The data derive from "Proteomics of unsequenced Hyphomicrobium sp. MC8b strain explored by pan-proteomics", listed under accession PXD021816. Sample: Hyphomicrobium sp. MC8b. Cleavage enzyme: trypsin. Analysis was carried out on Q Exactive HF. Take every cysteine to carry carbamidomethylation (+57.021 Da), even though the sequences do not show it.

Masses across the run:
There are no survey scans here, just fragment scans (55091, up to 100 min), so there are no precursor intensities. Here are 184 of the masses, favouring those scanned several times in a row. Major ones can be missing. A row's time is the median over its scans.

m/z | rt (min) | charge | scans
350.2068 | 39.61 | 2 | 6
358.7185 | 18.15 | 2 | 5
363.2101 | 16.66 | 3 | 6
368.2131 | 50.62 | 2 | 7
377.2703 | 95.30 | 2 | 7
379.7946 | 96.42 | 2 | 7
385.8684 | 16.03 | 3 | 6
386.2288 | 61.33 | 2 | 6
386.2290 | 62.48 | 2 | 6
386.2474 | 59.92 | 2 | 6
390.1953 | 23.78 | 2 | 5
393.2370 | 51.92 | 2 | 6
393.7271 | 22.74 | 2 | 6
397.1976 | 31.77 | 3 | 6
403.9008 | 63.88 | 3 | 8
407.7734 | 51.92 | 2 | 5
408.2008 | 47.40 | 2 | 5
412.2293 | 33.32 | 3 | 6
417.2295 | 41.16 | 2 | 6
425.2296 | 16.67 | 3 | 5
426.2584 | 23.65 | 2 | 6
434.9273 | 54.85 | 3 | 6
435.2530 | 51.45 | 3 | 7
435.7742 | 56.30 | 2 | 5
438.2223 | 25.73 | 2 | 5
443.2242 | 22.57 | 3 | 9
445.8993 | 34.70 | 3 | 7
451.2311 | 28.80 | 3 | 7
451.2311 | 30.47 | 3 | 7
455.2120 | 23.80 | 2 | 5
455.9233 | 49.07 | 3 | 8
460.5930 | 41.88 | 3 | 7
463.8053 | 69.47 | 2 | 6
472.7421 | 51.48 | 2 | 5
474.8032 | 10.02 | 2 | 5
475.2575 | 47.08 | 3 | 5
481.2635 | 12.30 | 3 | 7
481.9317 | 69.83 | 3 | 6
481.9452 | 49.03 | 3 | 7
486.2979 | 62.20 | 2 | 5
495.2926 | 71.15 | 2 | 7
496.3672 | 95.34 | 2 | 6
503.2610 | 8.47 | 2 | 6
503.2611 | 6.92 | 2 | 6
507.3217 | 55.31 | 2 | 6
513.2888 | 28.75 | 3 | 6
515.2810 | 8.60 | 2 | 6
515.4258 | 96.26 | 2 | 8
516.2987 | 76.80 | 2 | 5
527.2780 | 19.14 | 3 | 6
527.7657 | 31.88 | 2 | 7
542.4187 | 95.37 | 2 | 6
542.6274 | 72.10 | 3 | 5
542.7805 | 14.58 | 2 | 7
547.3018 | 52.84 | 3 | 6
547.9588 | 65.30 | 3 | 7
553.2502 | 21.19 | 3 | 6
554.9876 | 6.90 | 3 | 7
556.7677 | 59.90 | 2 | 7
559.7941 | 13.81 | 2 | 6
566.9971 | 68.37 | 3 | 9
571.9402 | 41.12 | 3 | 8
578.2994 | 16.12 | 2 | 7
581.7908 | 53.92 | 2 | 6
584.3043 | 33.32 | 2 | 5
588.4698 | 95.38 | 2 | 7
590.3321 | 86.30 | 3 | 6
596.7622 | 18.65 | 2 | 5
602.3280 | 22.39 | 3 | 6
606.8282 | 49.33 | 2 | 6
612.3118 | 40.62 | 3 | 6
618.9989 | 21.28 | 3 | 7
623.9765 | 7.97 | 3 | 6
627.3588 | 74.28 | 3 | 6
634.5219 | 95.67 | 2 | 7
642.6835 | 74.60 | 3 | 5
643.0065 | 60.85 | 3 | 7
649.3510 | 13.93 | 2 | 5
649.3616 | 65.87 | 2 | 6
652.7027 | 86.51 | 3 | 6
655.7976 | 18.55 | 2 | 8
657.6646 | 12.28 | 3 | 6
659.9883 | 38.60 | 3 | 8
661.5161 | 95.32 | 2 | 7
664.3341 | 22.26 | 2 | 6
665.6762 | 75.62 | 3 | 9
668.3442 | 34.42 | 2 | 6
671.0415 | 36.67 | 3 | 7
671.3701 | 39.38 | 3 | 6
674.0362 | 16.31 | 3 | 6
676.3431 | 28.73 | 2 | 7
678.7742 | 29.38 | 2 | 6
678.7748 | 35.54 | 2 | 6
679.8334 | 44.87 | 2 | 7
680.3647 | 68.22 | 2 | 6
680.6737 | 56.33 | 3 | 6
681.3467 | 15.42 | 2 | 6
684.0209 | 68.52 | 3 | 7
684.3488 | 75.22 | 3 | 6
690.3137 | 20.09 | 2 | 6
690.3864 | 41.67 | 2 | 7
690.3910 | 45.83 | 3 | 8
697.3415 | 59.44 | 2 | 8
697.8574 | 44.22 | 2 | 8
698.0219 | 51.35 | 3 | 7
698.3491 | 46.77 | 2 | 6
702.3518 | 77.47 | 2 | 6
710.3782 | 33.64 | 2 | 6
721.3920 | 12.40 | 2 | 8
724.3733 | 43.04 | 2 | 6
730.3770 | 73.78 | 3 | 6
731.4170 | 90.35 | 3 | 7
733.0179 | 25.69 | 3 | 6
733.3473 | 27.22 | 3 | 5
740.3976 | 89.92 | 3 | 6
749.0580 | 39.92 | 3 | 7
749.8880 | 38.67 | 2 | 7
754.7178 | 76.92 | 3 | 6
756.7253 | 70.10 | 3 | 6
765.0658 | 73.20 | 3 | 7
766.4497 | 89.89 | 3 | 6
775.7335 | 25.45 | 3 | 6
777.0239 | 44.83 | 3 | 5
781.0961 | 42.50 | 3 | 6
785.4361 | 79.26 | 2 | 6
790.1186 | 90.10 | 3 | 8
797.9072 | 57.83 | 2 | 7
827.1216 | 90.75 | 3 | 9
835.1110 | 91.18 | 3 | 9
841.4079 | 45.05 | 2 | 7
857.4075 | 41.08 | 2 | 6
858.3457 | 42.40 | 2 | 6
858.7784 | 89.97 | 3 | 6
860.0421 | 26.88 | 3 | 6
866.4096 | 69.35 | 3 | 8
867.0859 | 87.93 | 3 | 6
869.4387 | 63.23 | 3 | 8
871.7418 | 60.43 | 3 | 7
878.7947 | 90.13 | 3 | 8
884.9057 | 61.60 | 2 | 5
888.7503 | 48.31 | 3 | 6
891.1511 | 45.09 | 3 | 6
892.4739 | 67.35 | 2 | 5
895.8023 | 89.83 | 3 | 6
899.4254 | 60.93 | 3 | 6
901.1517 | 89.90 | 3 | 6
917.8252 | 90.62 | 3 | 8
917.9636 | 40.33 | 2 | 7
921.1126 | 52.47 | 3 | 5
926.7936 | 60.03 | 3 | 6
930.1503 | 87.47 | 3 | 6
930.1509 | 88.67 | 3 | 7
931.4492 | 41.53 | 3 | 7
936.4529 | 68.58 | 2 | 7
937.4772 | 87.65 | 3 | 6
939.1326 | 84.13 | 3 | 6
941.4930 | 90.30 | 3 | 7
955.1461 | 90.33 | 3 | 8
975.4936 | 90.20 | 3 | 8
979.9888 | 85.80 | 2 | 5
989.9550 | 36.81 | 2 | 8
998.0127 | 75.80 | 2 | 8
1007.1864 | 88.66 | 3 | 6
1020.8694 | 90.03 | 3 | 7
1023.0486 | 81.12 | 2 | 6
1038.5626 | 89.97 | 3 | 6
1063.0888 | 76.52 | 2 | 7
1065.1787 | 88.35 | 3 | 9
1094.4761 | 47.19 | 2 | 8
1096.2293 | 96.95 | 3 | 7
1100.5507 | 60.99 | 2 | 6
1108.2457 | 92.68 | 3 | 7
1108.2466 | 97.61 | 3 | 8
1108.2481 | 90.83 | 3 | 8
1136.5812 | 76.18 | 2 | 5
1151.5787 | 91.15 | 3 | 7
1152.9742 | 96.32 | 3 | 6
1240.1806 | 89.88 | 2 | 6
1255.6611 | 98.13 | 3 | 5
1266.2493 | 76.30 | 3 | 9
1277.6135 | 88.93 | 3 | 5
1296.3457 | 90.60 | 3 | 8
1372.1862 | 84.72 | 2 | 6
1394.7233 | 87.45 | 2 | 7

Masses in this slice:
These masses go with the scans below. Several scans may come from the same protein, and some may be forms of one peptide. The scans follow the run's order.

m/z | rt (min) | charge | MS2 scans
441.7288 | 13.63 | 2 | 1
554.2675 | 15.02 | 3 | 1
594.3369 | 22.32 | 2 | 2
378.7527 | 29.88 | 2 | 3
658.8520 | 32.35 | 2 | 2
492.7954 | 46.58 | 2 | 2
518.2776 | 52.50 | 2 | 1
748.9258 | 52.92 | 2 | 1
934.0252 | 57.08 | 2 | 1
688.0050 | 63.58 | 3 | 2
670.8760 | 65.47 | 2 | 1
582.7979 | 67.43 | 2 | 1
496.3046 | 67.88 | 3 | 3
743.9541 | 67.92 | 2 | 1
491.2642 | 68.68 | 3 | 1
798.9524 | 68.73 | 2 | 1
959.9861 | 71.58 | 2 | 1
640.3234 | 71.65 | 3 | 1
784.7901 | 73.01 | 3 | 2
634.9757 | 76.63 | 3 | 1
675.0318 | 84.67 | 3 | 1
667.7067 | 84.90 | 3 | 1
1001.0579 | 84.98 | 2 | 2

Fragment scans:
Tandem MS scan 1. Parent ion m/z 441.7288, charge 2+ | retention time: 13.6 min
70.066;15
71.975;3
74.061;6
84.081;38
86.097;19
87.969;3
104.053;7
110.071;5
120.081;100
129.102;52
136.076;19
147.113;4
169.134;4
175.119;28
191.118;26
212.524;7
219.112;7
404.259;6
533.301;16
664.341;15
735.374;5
Match: unknown

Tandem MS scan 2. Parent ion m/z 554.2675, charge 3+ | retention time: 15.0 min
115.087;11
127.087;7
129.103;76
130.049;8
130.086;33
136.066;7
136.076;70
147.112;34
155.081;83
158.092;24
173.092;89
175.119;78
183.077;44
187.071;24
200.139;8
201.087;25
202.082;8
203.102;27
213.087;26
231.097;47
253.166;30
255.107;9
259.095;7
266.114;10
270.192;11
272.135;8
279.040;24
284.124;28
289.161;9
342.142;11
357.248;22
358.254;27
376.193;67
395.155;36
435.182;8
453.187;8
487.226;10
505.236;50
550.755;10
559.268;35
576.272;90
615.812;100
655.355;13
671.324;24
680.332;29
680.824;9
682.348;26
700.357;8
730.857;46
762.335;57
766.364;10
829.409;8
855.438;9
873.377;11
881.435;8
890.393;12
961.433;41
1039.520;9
Match: EATELRAQGEAESNR - 99%
Identified fragments: 615.812 is y11^2+, 576.272 is y5, 173.092 is a2, 175.119 is y1, 376.193 is y3, 762.335 is y7, 505.236 is y4, 231.097 is int(TE), 730.857 is y13^2+, 183.077 is b2-H2O, 961.433 is y9, 559.268 is y10^2+, 680.332 is y12^2+, 284.124 is b3-H2O, 203.102 is int(TE-CO), 682.348 is b6-H2O, 213.087 is int(TE-H2O), 201.087 is b2, 187.071 is int(GE), 158.092 is y1-NH3, 671.324 is y12-H2O^2+, 890.393 is y8, 270.192 is int(LR), 550.755 is y10-NH3^2+, 487.226 is y4-H2O, 289.161 is y2, 202.082 is int(SN), 272.135 is y2-NH3, 700.357 is b6

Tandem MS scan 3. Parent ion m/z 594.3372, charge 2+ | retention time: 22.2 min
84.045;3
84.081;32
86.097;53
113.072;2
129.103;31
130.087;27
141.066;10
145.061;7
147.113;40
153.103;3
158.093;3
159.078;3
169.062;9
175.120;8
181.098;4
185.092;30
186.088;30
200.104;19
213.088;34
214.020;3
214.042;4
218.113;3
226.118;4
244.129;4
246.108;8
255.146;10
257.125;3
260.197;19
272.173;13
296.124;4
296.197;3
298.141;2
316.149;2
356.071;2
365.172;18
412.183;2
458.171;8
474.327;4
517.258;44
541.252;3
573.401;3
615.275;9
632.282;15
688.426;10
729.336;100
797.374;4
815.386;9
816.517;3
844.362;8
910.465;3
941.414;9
Match: ANADKDVTIIK - 99%
Identified fragments: 86.097 is immonium L/I, 147.113 is y1, 84.081 is immonium K-NH3, 129.103 is y1-H2O, 186.088 is b2, 130.087 is y1-NH3, 260.197 is y2, 688.426 is y6, 615.275 is b6, 815.386 is b8, 169.062 is b2-NH3, 797.374 is b8-H2O, 474.327 is y4, 257.125 is b3, 816.517 is y7, 573.401 is y5, 158.093 is a2, 910.465 is b9-H2O, 298.141 is int(DVT-H2O), 316.149 is int(DVT)
Likely also present: SGTPDPDMNPR (2+), giving 145.061 is b2, 175.120 is y1, 246.108 is b3, 272.173 is y2, 517.258 is y4, 632.282 is y5, 729.336 is y6, 844.362 is y7, 941.414 is y8

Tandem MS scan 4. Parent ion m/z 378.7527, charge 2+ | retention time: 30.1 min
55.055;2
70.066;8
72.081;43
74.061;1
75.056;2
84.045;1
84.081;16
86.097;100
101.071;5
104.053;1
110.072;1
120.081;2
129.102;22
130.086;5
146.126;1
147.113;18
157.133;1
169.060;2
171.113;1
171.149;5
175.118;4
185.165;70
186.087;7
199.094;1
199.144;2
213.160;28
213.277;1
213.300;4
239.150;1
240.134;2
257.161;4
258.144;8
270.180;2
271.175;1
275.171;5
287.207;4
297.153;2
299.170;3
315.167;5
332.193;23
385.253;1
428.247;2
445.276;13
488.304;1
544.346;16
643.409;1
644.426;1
Match: LVVIGQK - 99%
Identified fragments: 86.097 is immonium L/I, 185.165 is a2, 72.081 is immonium V, 213.160 is b2, 332.193 is y3, 129.102 is y1-H2O, 147.113 is y1, 544.346 is y5, 84.081 is immonium K-NH3, 445.276 is y4, 258.144 is y2-NH3, 186.087 is int(GQ), 130.086 is y1-NH3, 171.149 is int(VV-CO), 315.167 is y3-NH3, 101.071 is immonium Q, 275.171 is y2, 257.161 is y2-H2O, 299.170 is int(IGQ), 199.144 is int(VV), 428.247 is y4-NH3, 270.180 is int(VIG), 84.045 is immonium Q-NH3, 171.113 is int(IG), 643.409 is y6

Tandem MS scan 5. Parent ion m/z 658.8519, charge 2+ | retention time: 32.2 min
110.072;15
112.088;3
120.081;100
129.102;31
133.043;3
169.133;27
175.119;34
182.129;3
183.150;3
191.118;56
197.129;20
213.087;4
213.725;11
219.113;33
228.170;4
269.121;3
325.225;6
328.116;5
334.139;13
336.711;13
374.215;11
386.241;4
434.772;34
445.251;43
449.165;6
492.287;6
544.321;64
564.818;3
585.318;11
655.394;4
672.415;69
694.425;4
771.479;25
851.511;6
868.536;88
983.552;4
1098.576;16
Match: FADDPVKVAAQR - 99%
Identified fragments: 120.081 is immonium F, 868.536 is y8, 672.415 is y6, 544.321 is y5, 191.118 is a2, 445.251 is y4, 175.119 is y1, 434.772 is y8^2+, 219.113 is b2, 169.133 is int(PV-CO), 771.479 is y7, 197.129 is int(PV), 1098.576 is y10, 336.711 is y6^2+, 334.139 is b3, 585.318 is y11^2+, 374.215 is y3, 325.225 is int(PVK), 449.165 is b4, 851.511 is y8-NH3, 492.287 is y9^2+, 328.116 is int(DDP), 983.552 is y9, 213.087 is int(DP), 386.241 is y7^2+, 228.170 is int(VK), 655.394 is y6-NH3, 112.088 is immonium R-NH3

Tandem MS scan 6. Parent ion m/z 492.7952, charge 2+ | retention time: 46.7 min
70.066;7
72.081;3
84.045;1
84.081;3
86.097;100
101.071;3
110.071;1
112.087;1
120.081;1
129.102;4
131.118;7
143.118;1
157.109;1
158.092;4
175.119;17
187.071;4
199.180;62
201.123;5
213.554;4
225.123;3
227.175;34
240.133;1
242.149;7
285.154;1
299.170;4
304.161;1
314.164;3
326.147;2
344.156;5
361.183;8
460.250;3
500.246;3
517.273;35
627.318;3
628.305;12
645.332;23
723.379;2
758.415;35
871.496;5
Match: LLLQGVGER - 99%
Identified fragments: 86.097 is immonium L/I, 199.180 is a2, 517.273 is y5, 758.415 is y7, 227.175 is b2, 645.332 is y6, 175.119 is y1, 628.305 is y6-NH3, 361.183 is y3, 242.149 is int(LQ), 344.156 is y3-NH3, 871.496 is y8, 187.071 is int(GE), 158.092 is y1-NH3, 299.170 is int(LQG), 627.318 is y6-H2O, 101.071 is immonium Q, 314.164 is y6-H2O^2+, 72.081 is immonium V, 460.250 is y4, 500.246 is y5-NH3, 304.161 is y2, 285.154 is int(QGV), 84.045 is immonium E-H2O, 112.087 is immonium R-NH3, 157.109 is y1-H2O

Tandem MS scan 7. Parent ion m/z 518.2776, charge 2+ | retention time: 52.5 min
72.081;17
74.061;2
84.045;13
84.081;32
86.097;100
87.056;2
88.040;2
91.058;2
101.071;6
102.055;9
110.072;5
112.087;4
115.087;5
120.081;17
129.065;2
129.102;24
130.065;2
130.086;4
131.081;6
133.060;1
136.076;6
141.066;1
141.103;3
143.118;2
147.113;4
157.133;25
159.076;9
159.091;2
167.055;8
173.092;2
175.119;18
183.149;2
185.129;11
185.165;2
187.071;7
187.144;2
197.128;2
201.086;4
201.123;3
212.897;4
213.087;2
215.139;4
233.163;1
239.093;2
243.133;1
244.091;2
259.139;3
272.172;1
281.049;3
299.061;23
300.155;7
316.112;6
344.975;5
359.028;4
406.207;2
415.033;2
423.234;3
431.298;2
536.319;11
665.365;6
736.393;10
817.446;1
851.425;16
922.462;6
Match: IADAIETFR - 98%
Identified fragments: 86.097 is immonium L/I, 157.133 is a2, 175.119 is y1, 120.081 is immonium F, 851.425 is y7, 84.045 is immonium E-H2O, 185.129 is b2, 736.393 is y6, 102.055 is immonium E, 159.076 is int(AD-CO), 300.155 is b3, 187.071 is int(AD), 665.365 is y5, 922.462 is y8, 215.139 is int(IE-CO), 112.087 is immonium R-NH3, 423.234 is y3, 406.207 is y3-NH3, 88.040 is immonium D, 74.061 is immonium T, 243.133 is int(IE)

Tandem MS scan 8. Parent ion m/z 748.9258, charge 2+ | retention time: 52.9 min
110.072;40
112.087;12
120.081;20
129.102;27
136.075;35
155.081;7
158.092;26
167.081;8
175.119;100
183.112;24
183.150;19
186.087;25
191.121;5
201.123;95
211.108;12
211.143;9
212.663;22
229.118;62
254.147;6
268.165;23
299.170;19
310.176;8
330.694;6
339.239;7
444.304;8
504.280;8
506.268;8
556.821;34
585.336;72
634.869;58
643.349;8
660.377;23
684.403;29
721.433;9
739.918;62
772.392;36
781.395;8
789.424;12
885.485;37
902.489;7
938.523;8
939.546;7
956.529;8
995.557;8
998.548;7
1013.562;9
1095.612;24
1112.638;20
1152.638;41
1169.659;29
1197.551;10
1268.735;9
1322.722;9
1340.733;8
Match: EVVGPLIESEIRR - 99%
Identified fragments: 175.119 is y1, 201.123 is a2, 585.336 is y10^2+, 229.118 is b2, 739.918 is prec-H2O^2+, 634.869 is y11^2+, 1152.638 is y10-NH3, 885.485 is y7-NH3, 772.392 is y6-NH3, 556.821 is y9^2+, 1169.659 is y10, 684.403 is y12^2+, 158.092 is y1-NH3, 1095.612 is y9-NH3, 660.377 is y5, 268.165 is int(GPL), 1112.638 is y9, 183.150 is int(PL-CO), 211.108 is b2-H2O, 112.087 is immonium R-NH3, 789.424 is y6, 211.143 is int(PL), 1268.735 is y11, 1322.722 is b12, 444.304 is y3, 643.349 is y5-NH3, 310.176 is b3-H2O, 155.081 is int(GP), 998.548 is y8-NH3, 254.147 is int(VGP)

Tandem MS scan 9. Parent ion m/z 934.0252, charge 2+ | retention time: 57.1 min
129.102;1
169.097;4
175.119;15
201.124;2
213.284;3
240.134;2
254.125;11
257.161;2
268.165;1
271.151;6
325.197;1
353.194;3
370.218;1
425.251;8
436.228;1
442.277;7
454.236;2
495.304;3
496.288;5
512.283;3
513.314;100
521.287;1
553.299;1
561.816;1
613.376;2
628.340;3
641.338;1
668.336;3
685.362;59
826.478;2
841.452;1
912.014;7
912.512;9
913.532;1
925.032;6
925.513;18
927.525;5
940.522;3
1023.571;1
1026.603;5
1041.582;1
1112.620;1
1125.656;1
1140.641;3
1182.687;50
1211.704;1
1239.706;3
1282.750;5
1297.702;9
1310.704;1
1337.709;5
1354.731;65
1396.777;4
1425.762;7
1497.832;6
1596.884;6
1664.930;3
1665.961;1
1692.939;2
Match: none found

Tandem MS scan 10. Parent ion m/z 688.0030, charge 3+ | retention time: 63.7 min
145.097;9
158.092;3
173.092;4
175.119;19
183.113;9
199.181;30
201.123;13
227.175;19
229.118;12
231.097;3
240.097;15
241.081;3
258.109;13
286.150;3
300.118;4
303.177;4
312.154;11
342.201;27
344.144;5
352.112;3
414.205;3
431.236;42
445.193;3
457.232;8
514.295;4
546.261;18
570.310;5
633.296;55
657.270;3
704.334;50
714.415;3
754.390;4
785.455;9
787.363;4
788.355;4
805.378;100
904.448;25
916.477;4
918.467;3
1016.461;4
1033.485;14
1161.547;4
Match: ILDLDTTEQEVTASDQQR - 99%
Identified fragments: 805.378 is y7, 633.296 is y5, 704.334 is y6, 431.236 is y3, 199.181 is a2, 342.201 is b3, 904.448 is y8, 227.175 is b2, 175.119 is y1, 546.261 is y4, 240.097 is int(EQ-H2O), 1033.485 is y9, 258.109 is int(EQ), 201.123 is int(VT), 229.118 is int(LD), 183.113 is int(VT-H2O), 145.097 is int(TA-CO), 570.310 is b5, 344.144 is int(DLD), 173.092 is int(TA), 303.177 is y2, 754.390 is b7-H2O, 788.355 is y7-NH3, 1161.547 is y10, 787.363 is y7-H2O, 1016.461 is y9-NH3, 414.205 is y3-NH3, 286.150 is y2-NH3, 231.097 is int(TE), 445.193 is int(DLDT), 158.092 is y1-NH3

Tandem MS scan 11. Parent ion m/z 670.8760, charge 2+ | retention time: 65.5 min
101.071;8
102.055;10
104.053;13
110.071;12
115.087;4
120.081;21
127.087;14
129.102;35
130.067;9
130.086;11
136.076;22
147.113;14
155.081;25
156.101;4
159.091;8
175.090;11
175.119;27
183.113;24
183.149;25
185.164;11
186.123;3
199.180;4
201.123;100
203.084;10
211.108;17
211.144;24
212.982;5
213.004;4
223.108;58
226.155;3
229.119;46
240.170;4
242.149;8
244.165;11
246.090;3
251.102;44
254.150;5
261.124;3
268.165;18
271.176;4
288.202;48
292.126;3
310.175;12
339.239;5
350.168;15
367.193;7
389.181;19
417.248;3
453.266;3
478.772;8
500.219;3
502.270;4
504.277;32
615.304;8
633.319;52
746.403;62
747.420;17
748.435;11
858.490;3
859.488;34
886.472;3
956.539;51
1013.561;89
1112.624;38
Compared with scan 8, this peptide measures about 156.10 Da lighter. Shared peaks include that scan's b2 and y1. Moved by the same mass, divided by the ion's charge: that scan's y3 to 288.202 (y2 here), y5 to 504.277 (y4 here), y6 to 633.319 (y5 here), y9 to 956.539 (y8 here), y9^2+ to 478.772 (y8^2+ here).
Match: EVVGPLIESEIR - 99%
Identified fragments: 201.123 is a2, 1013.561 is y9, 746.403 is y6, 633.319 is y5, 956.539 is y8, 288.202 is y2, 229.119 is b2, 1112.624 is y10, 859.488 is y7, 504.277 is y4, 175.119 is y1, 183.149 is int(PL-CO), 155.081 is int(GP), 211.144 is int(PL), 268.165 is int(GPL), 211.108 is b2-H2O, 127.087 is int(GP-CO), 310.175 is b3-H2O, 102.055 is a1, 478.772 is y8^2+, 615.304 is y5-H2O, 367.193 is b4-H2O, 254.150 is int(VGP), 271.176 is y2-NH3, 417.248 is y3

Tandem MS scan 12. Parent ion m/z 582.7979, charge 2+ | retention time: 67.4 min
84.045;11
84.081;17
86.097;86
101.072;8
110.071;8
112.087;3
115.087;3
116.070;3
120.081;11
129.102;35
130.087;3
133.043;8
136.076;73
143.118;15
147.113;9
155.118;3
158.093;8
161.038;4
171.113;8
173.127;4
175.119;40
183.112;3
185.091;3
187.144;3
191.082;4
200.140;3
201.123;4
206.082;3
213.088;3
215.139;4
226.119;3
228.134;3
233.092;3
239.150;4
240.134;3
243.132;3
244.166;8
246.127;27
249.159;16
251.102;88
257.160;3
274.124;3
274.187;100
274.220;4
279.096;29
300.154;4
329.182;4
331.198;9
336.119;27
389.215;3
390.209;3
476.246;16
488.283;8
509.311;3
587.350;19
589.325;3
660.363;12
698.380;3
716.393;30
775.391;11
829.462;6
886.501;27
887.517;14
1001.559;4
Match: DYGLEVVDVR - 99%
Identified fragments: 274.187 is y2, 251.102 is a2, 86.097 is immonium L/I, 136.076 is immonium Y, 175.119 is y1, 716.393 is y6, 279.096 is b2, 336.119 is b3, 886.501 is y8, 587.350 is y5, 143.118 is int(GL-CO), 84.045 is immonium E-H2O, 171.113 is int(GL), 488.283 is y4, 158.093 is y1-NH3, 215.139 is int(LE-CO), 300.154 is int(GLE), 389.215 is y3, 698.380 is y6-H2O, 112.087 is immonium R-NH3, 243.132 is int(LE), 257.160 is y2-NH3

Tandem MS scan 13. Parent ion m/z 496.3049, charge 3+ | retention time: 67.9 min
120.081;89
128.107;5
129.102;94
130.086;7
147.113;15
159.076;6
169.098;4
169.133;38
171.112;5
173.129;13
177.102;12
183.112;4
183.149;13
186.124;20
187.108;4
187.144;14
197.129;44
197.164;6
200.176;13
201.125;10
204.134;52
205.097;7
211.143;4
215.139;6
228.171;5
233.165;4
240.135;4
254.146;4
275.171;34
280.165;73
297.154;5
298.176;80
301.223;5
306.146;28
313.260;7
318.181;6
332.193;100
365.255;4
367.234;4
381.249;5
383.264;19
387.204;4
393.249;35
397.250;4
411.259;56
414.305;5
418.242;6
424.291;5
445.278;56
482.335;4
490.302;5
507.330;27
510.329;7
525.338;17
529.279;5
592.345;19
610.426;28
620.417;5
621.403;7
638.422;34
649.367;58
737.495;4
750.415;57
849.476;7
Match: KVPVTIVTGFLGAGK - 99%
Identified fragments: 332.193 is y4, 129.102 is y1-H2O, 120.081 is immonium F, 298.176 is int(PVT), 280.165 is int(PVT-H2O), 649.367 is y7, 750.415 is y8, 445.278 is y5, 411.259 is b8-NH3^2+, 204.134 is y2, 197.129 is int(VP), 169.133 is int(VP-CO), 275.171 is y3, 638.422 is b6, 306.146 is int(TGF), 610.426 is a6, 507.330 is b5-H2O, 186.124 is y2-H2O, 592.345 is y6, 525.338 is b5, 147.113 is y1, 187.144 is int(TI-CO), 200.176 is a2, 173.129 is int(VT-CO), 177.102 is int(GF-CO), 201.125 is int(VT), 849.476 is y9, 510.329 is int(PVTIV), 621.403 is b6-NH3, 130.086 is y1-NH3, 205.097 is int(GF), 159.076 is int(TG), 215.139 is int(TI), 318.181 is int(GFL), 490.302 is prec-H2O^3+, 228.171 is b2, 424.291 is b4, 620.417 is b6-H2O, 171.112 is int(LG), 183.112 is int(VT-H2O), 187.108 is y2-NH3, 737.495 is b7, 211.143 is b2-NH3

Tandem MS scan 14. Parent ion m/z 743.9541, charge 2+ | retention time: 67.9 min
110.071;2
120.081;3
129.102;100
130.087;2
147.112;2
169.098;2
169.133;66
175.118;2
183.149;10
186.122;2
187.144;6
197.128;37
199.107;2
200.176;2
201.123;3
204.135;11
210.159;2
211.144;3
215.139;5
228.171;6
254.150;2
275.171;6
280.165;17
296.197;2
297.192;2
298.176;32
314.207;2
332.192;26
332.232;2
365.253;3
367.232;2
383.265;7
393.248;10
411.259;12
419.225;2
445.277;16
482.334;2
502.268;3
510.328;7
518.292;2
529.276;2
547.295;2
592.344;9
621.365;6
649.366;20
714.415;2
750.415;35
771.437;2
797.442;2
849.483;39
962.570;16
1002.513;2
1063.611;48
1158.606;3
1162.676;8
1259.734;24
The same neutral mass as scan 13, in a different charge state and at about the same time. Shared peaks include scan 13's y2, y3, y4, y5, y6, y7, y8 and y9.
Match: KVPVTIVTGFLGAGK - 99%
Identified fragments: 129.102 is y1-H2O, 169.133 is int(VP-CO), 1063.611 is y11, 849.483 is y9, 197.128 is int(VP), 750.415 is y8, 298.176 is int(PVT), 332.192 is y4, 1259.734 is y13, 649.366 is y7, 280.165 is int(PVT-H2O), 962.570 is y10, 445.277 is y5, 411.259 is b8-NH3^2+, 204.135 is y2, 592.344 is y6, 1162.676 is y12, 510.328 is int(PVTIV), 228.171 is b2, 187.144 is int(TI-CO), 275.171 is y3, 621.365 is y13-H2O^2+, 215.139 is int(TI), 120.081 is immonium F, 201.123 is int(VT), 211.144 is b2-NH3, 210.159 is b2-H2O, 200.176 is a2, 314.207 is int(VTI), 296.197 is int(VPV), 147.112 is y1, 419.225 is int(TGFL), 130.087 is y1-NH3, 186.122 is y2-H2O

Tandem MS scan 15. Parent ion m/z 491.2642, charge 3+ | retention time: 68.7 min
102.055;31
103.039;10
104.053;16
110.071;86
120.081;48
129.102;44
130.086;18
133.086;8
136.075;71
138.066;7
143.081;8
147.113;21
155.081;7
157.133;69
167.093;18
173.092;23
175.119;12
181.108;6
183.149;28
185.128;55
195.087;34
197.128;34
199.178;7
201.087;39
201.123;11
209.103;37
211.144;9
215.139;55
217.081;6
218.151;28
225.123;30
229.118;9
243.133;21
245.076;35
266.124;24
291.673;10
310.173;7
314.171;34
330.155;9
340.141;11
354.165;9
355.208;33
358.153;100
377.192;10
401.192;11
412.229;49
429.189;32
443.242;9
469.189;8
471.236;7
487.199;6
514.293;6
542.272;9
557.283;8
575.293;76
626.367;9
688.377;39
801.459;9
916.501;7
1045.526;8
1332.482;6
Match: LAELEDLIYGHAK - 99%
Identified fragments: 358.153 is int(YGH), 110.071 is immonium H, 575.293 is y5, 136.075 is immonium Y, 157.133 is a2, 185.128 is b2, 215.139 is int(EL-CO), 412.229 is y4, 129.102 is y1-H2O, 688.377 is y6, 201.087 is int(AE), 209.103 is int(HA), 245.076 is int(ED), 195.087 is int(GH), 314.171 is b3, 355.208 is y3, 429.189 is int(YGHA), 102.055 is immonium E, 225.123 is int(EL-H2O), 218.151 is y2, 266.124 is int(GHA), 173.092 is int(AE-CO), 243.133 is int(EL), 147.113 is y1, 167.093 is int(GH-CO), 130.086 is y1-NH3, 201.123 is y2-NH3, 801.459 is y7, 229.118 is int(DL), 1045.526 is y9, 471.236 is int(IYGH), 181.108 is int(HA-CO), 217.081 is int(ED-CO)

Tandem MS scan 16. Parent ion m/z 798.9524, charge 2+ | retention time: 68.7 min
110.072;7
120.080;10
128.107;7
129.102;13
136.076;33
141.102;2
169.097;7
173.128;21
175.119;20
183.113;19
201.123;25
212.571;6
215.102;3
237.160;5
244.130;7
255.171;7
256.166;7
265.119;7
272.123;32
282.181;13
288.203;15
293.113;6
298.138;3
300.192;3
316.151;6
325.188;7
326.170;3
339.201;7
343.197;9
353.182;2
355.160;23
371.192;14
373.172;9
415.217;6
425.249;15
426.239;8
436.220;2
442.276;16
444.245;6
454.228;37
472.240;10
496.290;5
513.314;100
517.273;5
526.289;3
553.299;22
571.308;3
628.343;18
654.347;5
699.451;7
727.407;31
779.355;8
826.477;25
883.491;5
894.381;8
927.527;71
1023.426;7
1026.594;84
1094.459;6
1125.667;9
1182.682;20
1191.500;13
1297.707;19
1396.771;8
Match: VTVDGVVTVVD(+14.02)GPAVR - 55%; alternatively other - 45%
Identified fragments: 1026.594 is y10, 927.527 is y9, 454.228 is b5-H2O, 272.123 is int(VDG), 727.407 is y7, 201.123 is b2, 826.477 is y8, 355.160 is int(D(+14.02)GPA), 553.299 is b6-H2O, 173.128 is a2, 175.119 is y1, 1182.682 is y12, 183.113 is b2-H2O, 1297.707 is y13, 628.343 is y6, 442.276 is y4, 425.249 is y4-NH3, 371.192 is int(VDGV), 282.181 is b3-H2O, 472.240 is b5, 1125.667 is y11, 373.172 is int(TVDG), 1396.771 is y14, 169.097 is int(PA), 256.166 is int(GVV), 325.188 is int(GPAV), 444.245 is a5, 316.151 is int(TVD), 415.217 is b4, 571.308 is b6, 298.138 is int(TVD-H2O), 215.102 is int(VD), 300.192 is b3, 141.102 is int(PA-CO)

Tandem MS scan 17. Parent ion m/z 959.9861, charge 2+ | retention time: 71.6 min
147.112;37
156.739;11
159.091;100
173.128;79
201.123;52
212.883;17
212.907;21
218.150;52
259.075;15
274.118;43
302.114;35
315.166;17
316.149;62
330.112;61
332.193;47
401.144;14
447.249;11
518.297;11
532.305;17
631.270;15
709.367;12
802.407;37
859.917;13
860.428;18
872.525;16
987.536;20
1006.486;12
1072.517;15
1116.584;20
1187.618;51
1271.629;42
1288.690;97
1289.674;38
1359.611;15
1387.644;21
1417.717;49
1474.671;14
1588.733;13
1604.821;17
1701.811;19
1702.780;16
Match: SLDWETAEDRLASLNAK - 90%
Identified fragments: 159.091 is immonium W, 1288.690 is y12, 173.128 is a2, 316.149 is b3, 201.123 is b2, 218.150 is y2, 1187.618 is y11, 1417.717 is y13, 332.193 is y3, 274.118 is int(DW-CO), 147.112 is y1, 802.407 is y14^2+, 302.114 is int(DW), 1387.644 is b12, 1116.584 is y10, 1701.811 is b15, 315.166 is y3-NH3, 532.305 is y5, 872.525 is y8, 631.270 is b5, 1474.671 is b13, 859.917 is y15^2+, 709.367 is y13^2+

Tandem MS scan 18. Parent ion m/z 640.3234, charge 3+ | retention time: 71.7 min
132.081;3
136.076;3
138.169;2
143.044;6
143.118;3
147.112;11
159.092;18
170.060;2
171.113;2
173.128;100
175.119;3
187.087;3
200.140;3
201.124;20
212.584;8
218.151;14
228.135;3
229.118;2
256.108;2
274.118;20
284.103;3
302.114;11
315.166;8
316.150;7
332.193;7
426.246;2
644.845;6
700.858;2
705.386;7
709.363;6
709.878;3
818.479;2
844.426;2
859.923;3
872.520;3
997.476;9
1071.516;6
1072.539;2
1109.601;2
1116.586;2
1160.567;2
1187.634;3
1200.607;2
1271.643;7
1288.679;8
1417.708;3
Same neutral mass as scan 17, at another charge and at about the same time. The peaks in common include scan 17's y3, y8, y10, y11, y12, y13, y13^2+ and y15^2+.
Match: SLDWETAEDRLASLNAK - 99%
Identified fragments: 173.128 is a2, 274.118 is int(DW-CO), 201.124 is b2, 159.092 is immonium W, 218.151 is y2, 302.114 is int(DW), 147.112 is y1, 315.166 is y3-NH3, 1288.679 is y12, 332.193 is y3, 316.150 is b3, 1271.643 is y12-NH3, 709.363 is y13^2+, 644.845 is y12^2+, 200.140 is y2-H2O, 859.923 is y15^2+, 872.520 is y8, 228.135 is int(LN), 1417.708 is y13, 1187.634 is y11, 229.118 is int(LD), 1116.586 is y10, 700.858 is y13-NH3^2+

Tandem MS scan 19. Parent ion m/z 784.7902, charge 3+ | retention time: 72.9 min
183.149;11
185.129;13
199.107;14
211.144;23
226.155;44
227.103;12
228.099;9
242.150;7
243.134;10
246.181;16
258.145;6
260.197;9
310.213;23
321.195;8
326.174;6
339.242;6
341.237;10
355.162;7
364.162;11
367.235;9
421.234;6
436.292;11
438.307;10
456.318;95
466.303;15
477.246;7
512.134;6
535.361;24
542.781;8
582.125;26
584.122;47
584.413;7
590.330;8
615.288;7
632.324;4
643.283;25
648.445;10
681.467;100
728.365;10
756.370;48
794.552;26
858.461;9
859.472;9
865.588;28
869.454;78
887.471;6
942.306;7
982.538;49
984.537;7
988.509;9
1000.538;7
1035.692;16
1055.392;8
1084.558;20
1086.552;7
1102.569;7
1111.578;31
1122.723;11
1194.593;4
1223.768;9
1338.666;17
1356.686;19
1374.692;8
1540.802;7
Match: EPAPEHIIIETSGLALPKPLVK - 99%
Identified fragments: 681.467 is y6, 456.318 is y4, 869.454 is b8-H2O, 982.538 is b9-H2O, 756.370 is b7-H2O, 226.155 is int(PK), 1111.578 is b10-H2O, 865.588 is y8, 794.552 is y7, 643.283 is b6-H2O, 535.361 is int(PKPLV), 211.144 is int(LP), 310.213 is int(PLV), 1356.686 is b13-H2O, 1035.692 is y10, 246.181 is y2, 199.107 is a2, 185.129 is int(LA), 227.103 is b2, 183.149 is int(LP-CO), 436.292 is int(LPKP), 364.162 is int(PEH), 1122.723 is y11, 438.307 is y4-H2O, 243.134 is int(IE), 341.237 is y6^2+, 859.472 is a8, 1223.768 is y12, 1374.692 is b13, 590.330 is int(PEHII), 477.246 is int(PEHI), 242.150 is int(GLA), 1000.538 is b9, 584.413 is y5, 1540.802 is b15-H2O, 887.471 is b8, 339.242 is int(LPK), 258.145 is int(SGL)

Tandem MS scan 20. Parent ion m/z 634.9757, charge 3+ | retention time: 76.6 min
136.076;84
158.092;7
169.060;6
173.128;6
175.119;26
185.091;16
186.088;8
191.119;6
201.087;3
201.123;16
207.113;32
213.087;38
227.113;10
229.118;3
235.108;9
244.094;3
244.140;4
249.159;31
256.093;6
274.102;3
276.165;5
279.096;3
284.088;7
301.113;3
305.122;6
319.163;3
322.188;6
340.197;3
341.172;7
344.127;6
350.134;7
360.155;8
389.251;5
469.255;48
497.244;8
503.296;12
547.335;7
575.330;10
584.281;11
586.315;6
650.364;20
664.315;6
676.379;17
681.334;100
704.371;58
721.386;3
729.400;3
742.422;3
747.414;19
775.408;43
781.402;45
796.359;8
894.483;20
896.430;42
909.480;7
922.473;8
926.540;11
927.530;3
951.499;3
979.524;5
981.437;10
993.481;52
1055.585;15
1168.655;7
Match: no reliable match

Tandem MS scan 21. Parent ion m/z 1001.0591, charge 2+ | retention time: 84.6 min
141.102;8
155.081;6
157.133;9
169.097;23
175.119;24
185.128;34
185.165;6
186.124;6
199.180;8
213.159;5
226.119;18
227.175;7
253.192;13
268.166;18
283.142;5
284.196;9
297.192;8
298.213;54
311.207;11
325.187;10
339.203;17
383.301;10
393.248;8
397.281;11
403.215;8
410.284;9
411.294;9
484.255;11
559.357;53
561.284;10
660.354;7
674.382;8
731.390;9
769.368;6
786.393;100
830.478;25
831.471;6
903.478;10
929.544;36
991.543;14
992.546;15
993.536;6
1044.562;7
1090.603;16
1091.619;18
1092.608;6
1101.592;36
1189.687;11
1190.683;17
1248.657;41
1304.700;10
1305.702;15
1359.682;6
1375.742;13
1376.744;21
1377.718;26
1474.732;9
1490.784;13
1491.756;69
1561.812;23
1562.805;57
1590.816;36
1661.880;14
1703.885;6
Match: LALIVNEFGDVGVDGTILR - 99%
Identified fragments: 1491.756 is y14, 298.213 is b3, 559.357 is y5, 1248.657 is y12, 1101.592 is y11, 1590.816 is y15, 929.544 is y9, 185.128 is b2, 1377.718 is y13, 830.478 is y8, 175.119 is y1, 992.546 is prec-NH3^2+, 397.281 is int(ALIV), 383.301 is a4, 157.133 is a2, 1474.732 is y14-NH3, 411.294 is b4, 199.180 is int(LI-CO), 674.382 is y6, 227.175 is int(LI), 1044.562 is y10, 1359.682 is y13-H2O, 185.165 is int(IV-CO), 1703.885 is y16, 213.159 is int(IV)

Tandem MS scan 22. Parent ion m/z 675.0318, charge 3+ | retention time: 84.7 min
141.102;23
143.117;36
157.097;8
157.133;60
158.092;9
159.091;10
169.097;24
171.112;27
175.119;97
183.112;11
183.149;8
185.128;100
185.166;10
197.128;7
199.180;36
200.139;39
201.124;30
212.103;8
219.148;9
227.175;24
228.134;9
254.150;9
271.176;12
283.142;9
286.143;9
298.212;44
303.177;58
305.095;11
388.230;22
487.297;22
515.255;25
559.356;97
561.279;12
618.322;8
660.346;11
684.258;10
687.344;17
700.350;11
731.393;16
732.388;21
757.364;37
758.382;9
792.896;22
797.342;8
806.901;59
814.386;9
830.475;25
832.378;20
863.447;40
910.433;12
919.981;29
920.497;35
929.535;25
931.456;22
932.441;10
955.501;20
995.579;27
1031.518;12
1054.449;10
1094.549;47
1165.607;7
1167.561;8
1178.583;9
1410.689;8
Relative to scan 21, this peptide measures about 21.97 Da heavier. Shared peaks include scan 21's b2, b3, y1, y5, y8 and y9.
Match: LALIVNEFGDVGVDGTILR with a sodium ion in place of a proton (+21.982 Da); the site is not settled - 90%
Identified fragments: 185.128 is b2, 559.356 is y5, 175.119 is y1, 157.133 is a2, 806.901 is y15^2+, 1094.549 is b10, 298.212 is b3, 863.447 is y16^2+, 757.364 is y14^2+, 199.180 is int(LI-CO), 919.981 is y17^2+, 929.535 is y9, 830.475 is y8, 227.175 is int(LI), 955.501 is y18^2+, 271.176 is y2-NH3, 700.350 is y13^2+, 158.092 is y1-NH3, 157.097 is int(VG)

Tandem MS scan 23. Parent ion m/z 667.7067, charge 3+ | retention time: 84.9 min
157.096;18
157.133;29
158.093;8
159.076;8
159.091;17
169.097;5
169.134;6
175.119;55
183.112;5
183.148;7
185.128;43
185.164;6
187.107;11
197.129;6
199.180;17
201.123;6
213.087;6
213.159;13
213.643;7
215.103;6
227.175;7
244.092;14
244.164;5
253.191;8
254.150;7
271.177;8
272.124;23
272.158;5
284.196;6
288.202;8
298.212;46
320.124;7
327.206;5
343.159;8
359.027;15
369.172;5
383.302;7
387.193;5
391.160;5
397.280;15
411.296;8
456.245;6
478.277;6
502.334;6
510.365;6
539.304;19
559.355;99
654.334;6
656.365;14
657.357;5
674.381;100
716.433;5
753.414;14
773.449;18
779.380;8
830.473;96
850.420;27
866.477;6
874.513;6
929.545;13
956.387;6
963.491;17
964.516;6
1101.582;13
The same neutral mass as scan 21, in a different charge state and at about the same time. The peaks in common include that scan's b3, b4, y1, y5, y6, y8, y9 and y11.
Match: LALIVNEFGDVGVDGTILR - 99%
Identified fragments: 674.381 is y6, 559.355 is y5, 830.473 is y8, 175.119 is y1, 298.212 is b3, 185.128 is b2, 157.133 is a2, 272.124 is int(GDV), 773.449 is y7, 157.096 is int(VG), 199.180 is int(LI-CO), 397.280 is int(ALIV), 656.365 is y6-H2O, 244.092 is int(NE), 929.545 is y9, 1101.582 is y11, 213.159 is int(IV), 187.107 is int(DV-CO), 158.093 is y1-NH3, 343.159 is int(VNE), 288.202 is y2, 159.076 is int(GT), 411.296 is b4, 271.177 is y2-NH3, 383.302 is a4, 254.150 is int(GTI-H2O), 227.175 is int(LI), 320.124 is int(FGD), 502.334 is y4, 456.245 is int(IVNE), 185.164 is int(IV-CO), 215.103 is int(DV), 510.365 is b5, 657.357 is y6-NH3, 272.158 is int(GTI), 391.160 is int(NEF)

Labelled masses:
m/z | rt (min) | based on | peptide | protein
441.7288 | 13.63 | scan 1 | no label | -
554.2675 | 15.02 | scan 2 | EATELRAQGEAESNR | Protein HflC (A0A1I7NPX8)
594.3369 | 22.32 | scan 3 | ANADKDVTIIK | Protein HflC (A0A1I7NPX8)
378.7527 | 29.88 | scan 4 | LVVIGQK | Cobalamin biosynthesis protein CobW (N0B698)
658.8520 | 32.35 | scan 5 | FADDPVKVAAQR | a variant or close relative of Cobalamin biosynthesis protein CobW (N0B698)
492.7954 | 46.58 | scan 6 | LLLQGVGER | a variant or close relative of Cobalamin biosynthesis protein CobW (N0B698)
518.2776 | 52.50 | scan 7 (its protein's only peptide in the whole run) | IADAIETFR | Transketolase (N0B9Y6) (rests on one peptide)
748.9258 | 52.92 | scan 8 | EVVGPLIESEIRR | Protein HflC (A0A1I7NPX8)
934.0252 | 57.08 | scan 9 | no label | -
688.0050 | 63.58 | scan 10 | ILDLDTTEQEVTASDQQR | Protein HflC (A0A1I7NPX8)
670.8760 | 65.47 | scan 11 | EVVGPLIESEIR | Protein HflC (A0A1I7NPX8)
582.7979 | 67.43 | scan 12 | DYGLEVVDVR | Protein HflC (A0A1I7NPX8)
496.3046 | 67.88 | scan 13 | KVPVTIVTGFLGAGK | Cobalamin biosynthesis protein CobW (N0B698)
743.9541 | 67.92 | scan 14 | KVPVTIVTGFLGAGK | Cobalamin biosynthesis protein CobW (N0B698)
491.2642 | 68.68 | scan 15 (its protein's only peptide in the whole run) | LAELEDLIYGHAK | Predicted ATP-dependent carboligase, ATP-grasp superfamily (A0A1I7NVZ4) (rests on one peptide)
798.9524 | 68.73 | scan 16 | VTVDGVVTVVD(+14.02)GPAVR (uncertain) | Cobalamin biosynthesis protein CobW (N0B698), if the peptide is right
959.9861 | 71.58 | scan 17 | SLDWETAEDRLASLNAK | -
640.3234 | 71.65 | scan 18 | SLDWETAEDRLASLNAK | -
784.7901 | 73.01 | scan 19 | EPAPEHIIIETSGLALPKPLVK | Cobalamin biosynthesis protein CobW (N0B698)
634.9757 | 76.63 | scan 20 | no label | -
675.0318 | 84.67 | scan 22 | LALIVNEFGDVGVDGTILR, carrying a sodium ion in place of a proton (+21.982 Da) at an undetermined site | Cobalamin biosynthesis protein CobW (N0B698)
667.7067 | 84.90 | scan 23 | LALIVNEFGDVGVDGTILR | Cobalamin biosynthesis protein CobW (N0B698)
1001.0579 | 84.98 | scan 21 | LALIVNEFGDVGVDGTILR | Cobalamin biosynthesis protein CobW (N0B698)

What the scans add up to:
- Scans 2, 3, 8, 10, 11 and 12: 6 peptides of Protein HflC (SAMN04488557_2655, A0A1I7NPX8, Hyphomicrobium facile). These scans cover residues 66-83, 112-124, 156-165, 190-204 and 207-217 of its 299 residues.
- Scans 4, 5, 6, 13, 14, 19, 21, 22 and 23: 6 peptides of Cobalamin biosynthesis protein CobW (HYPDE_37138, N0B698, Hyphomicrobium denitrificans) or of its close relatives. Scan 16 may belong here too.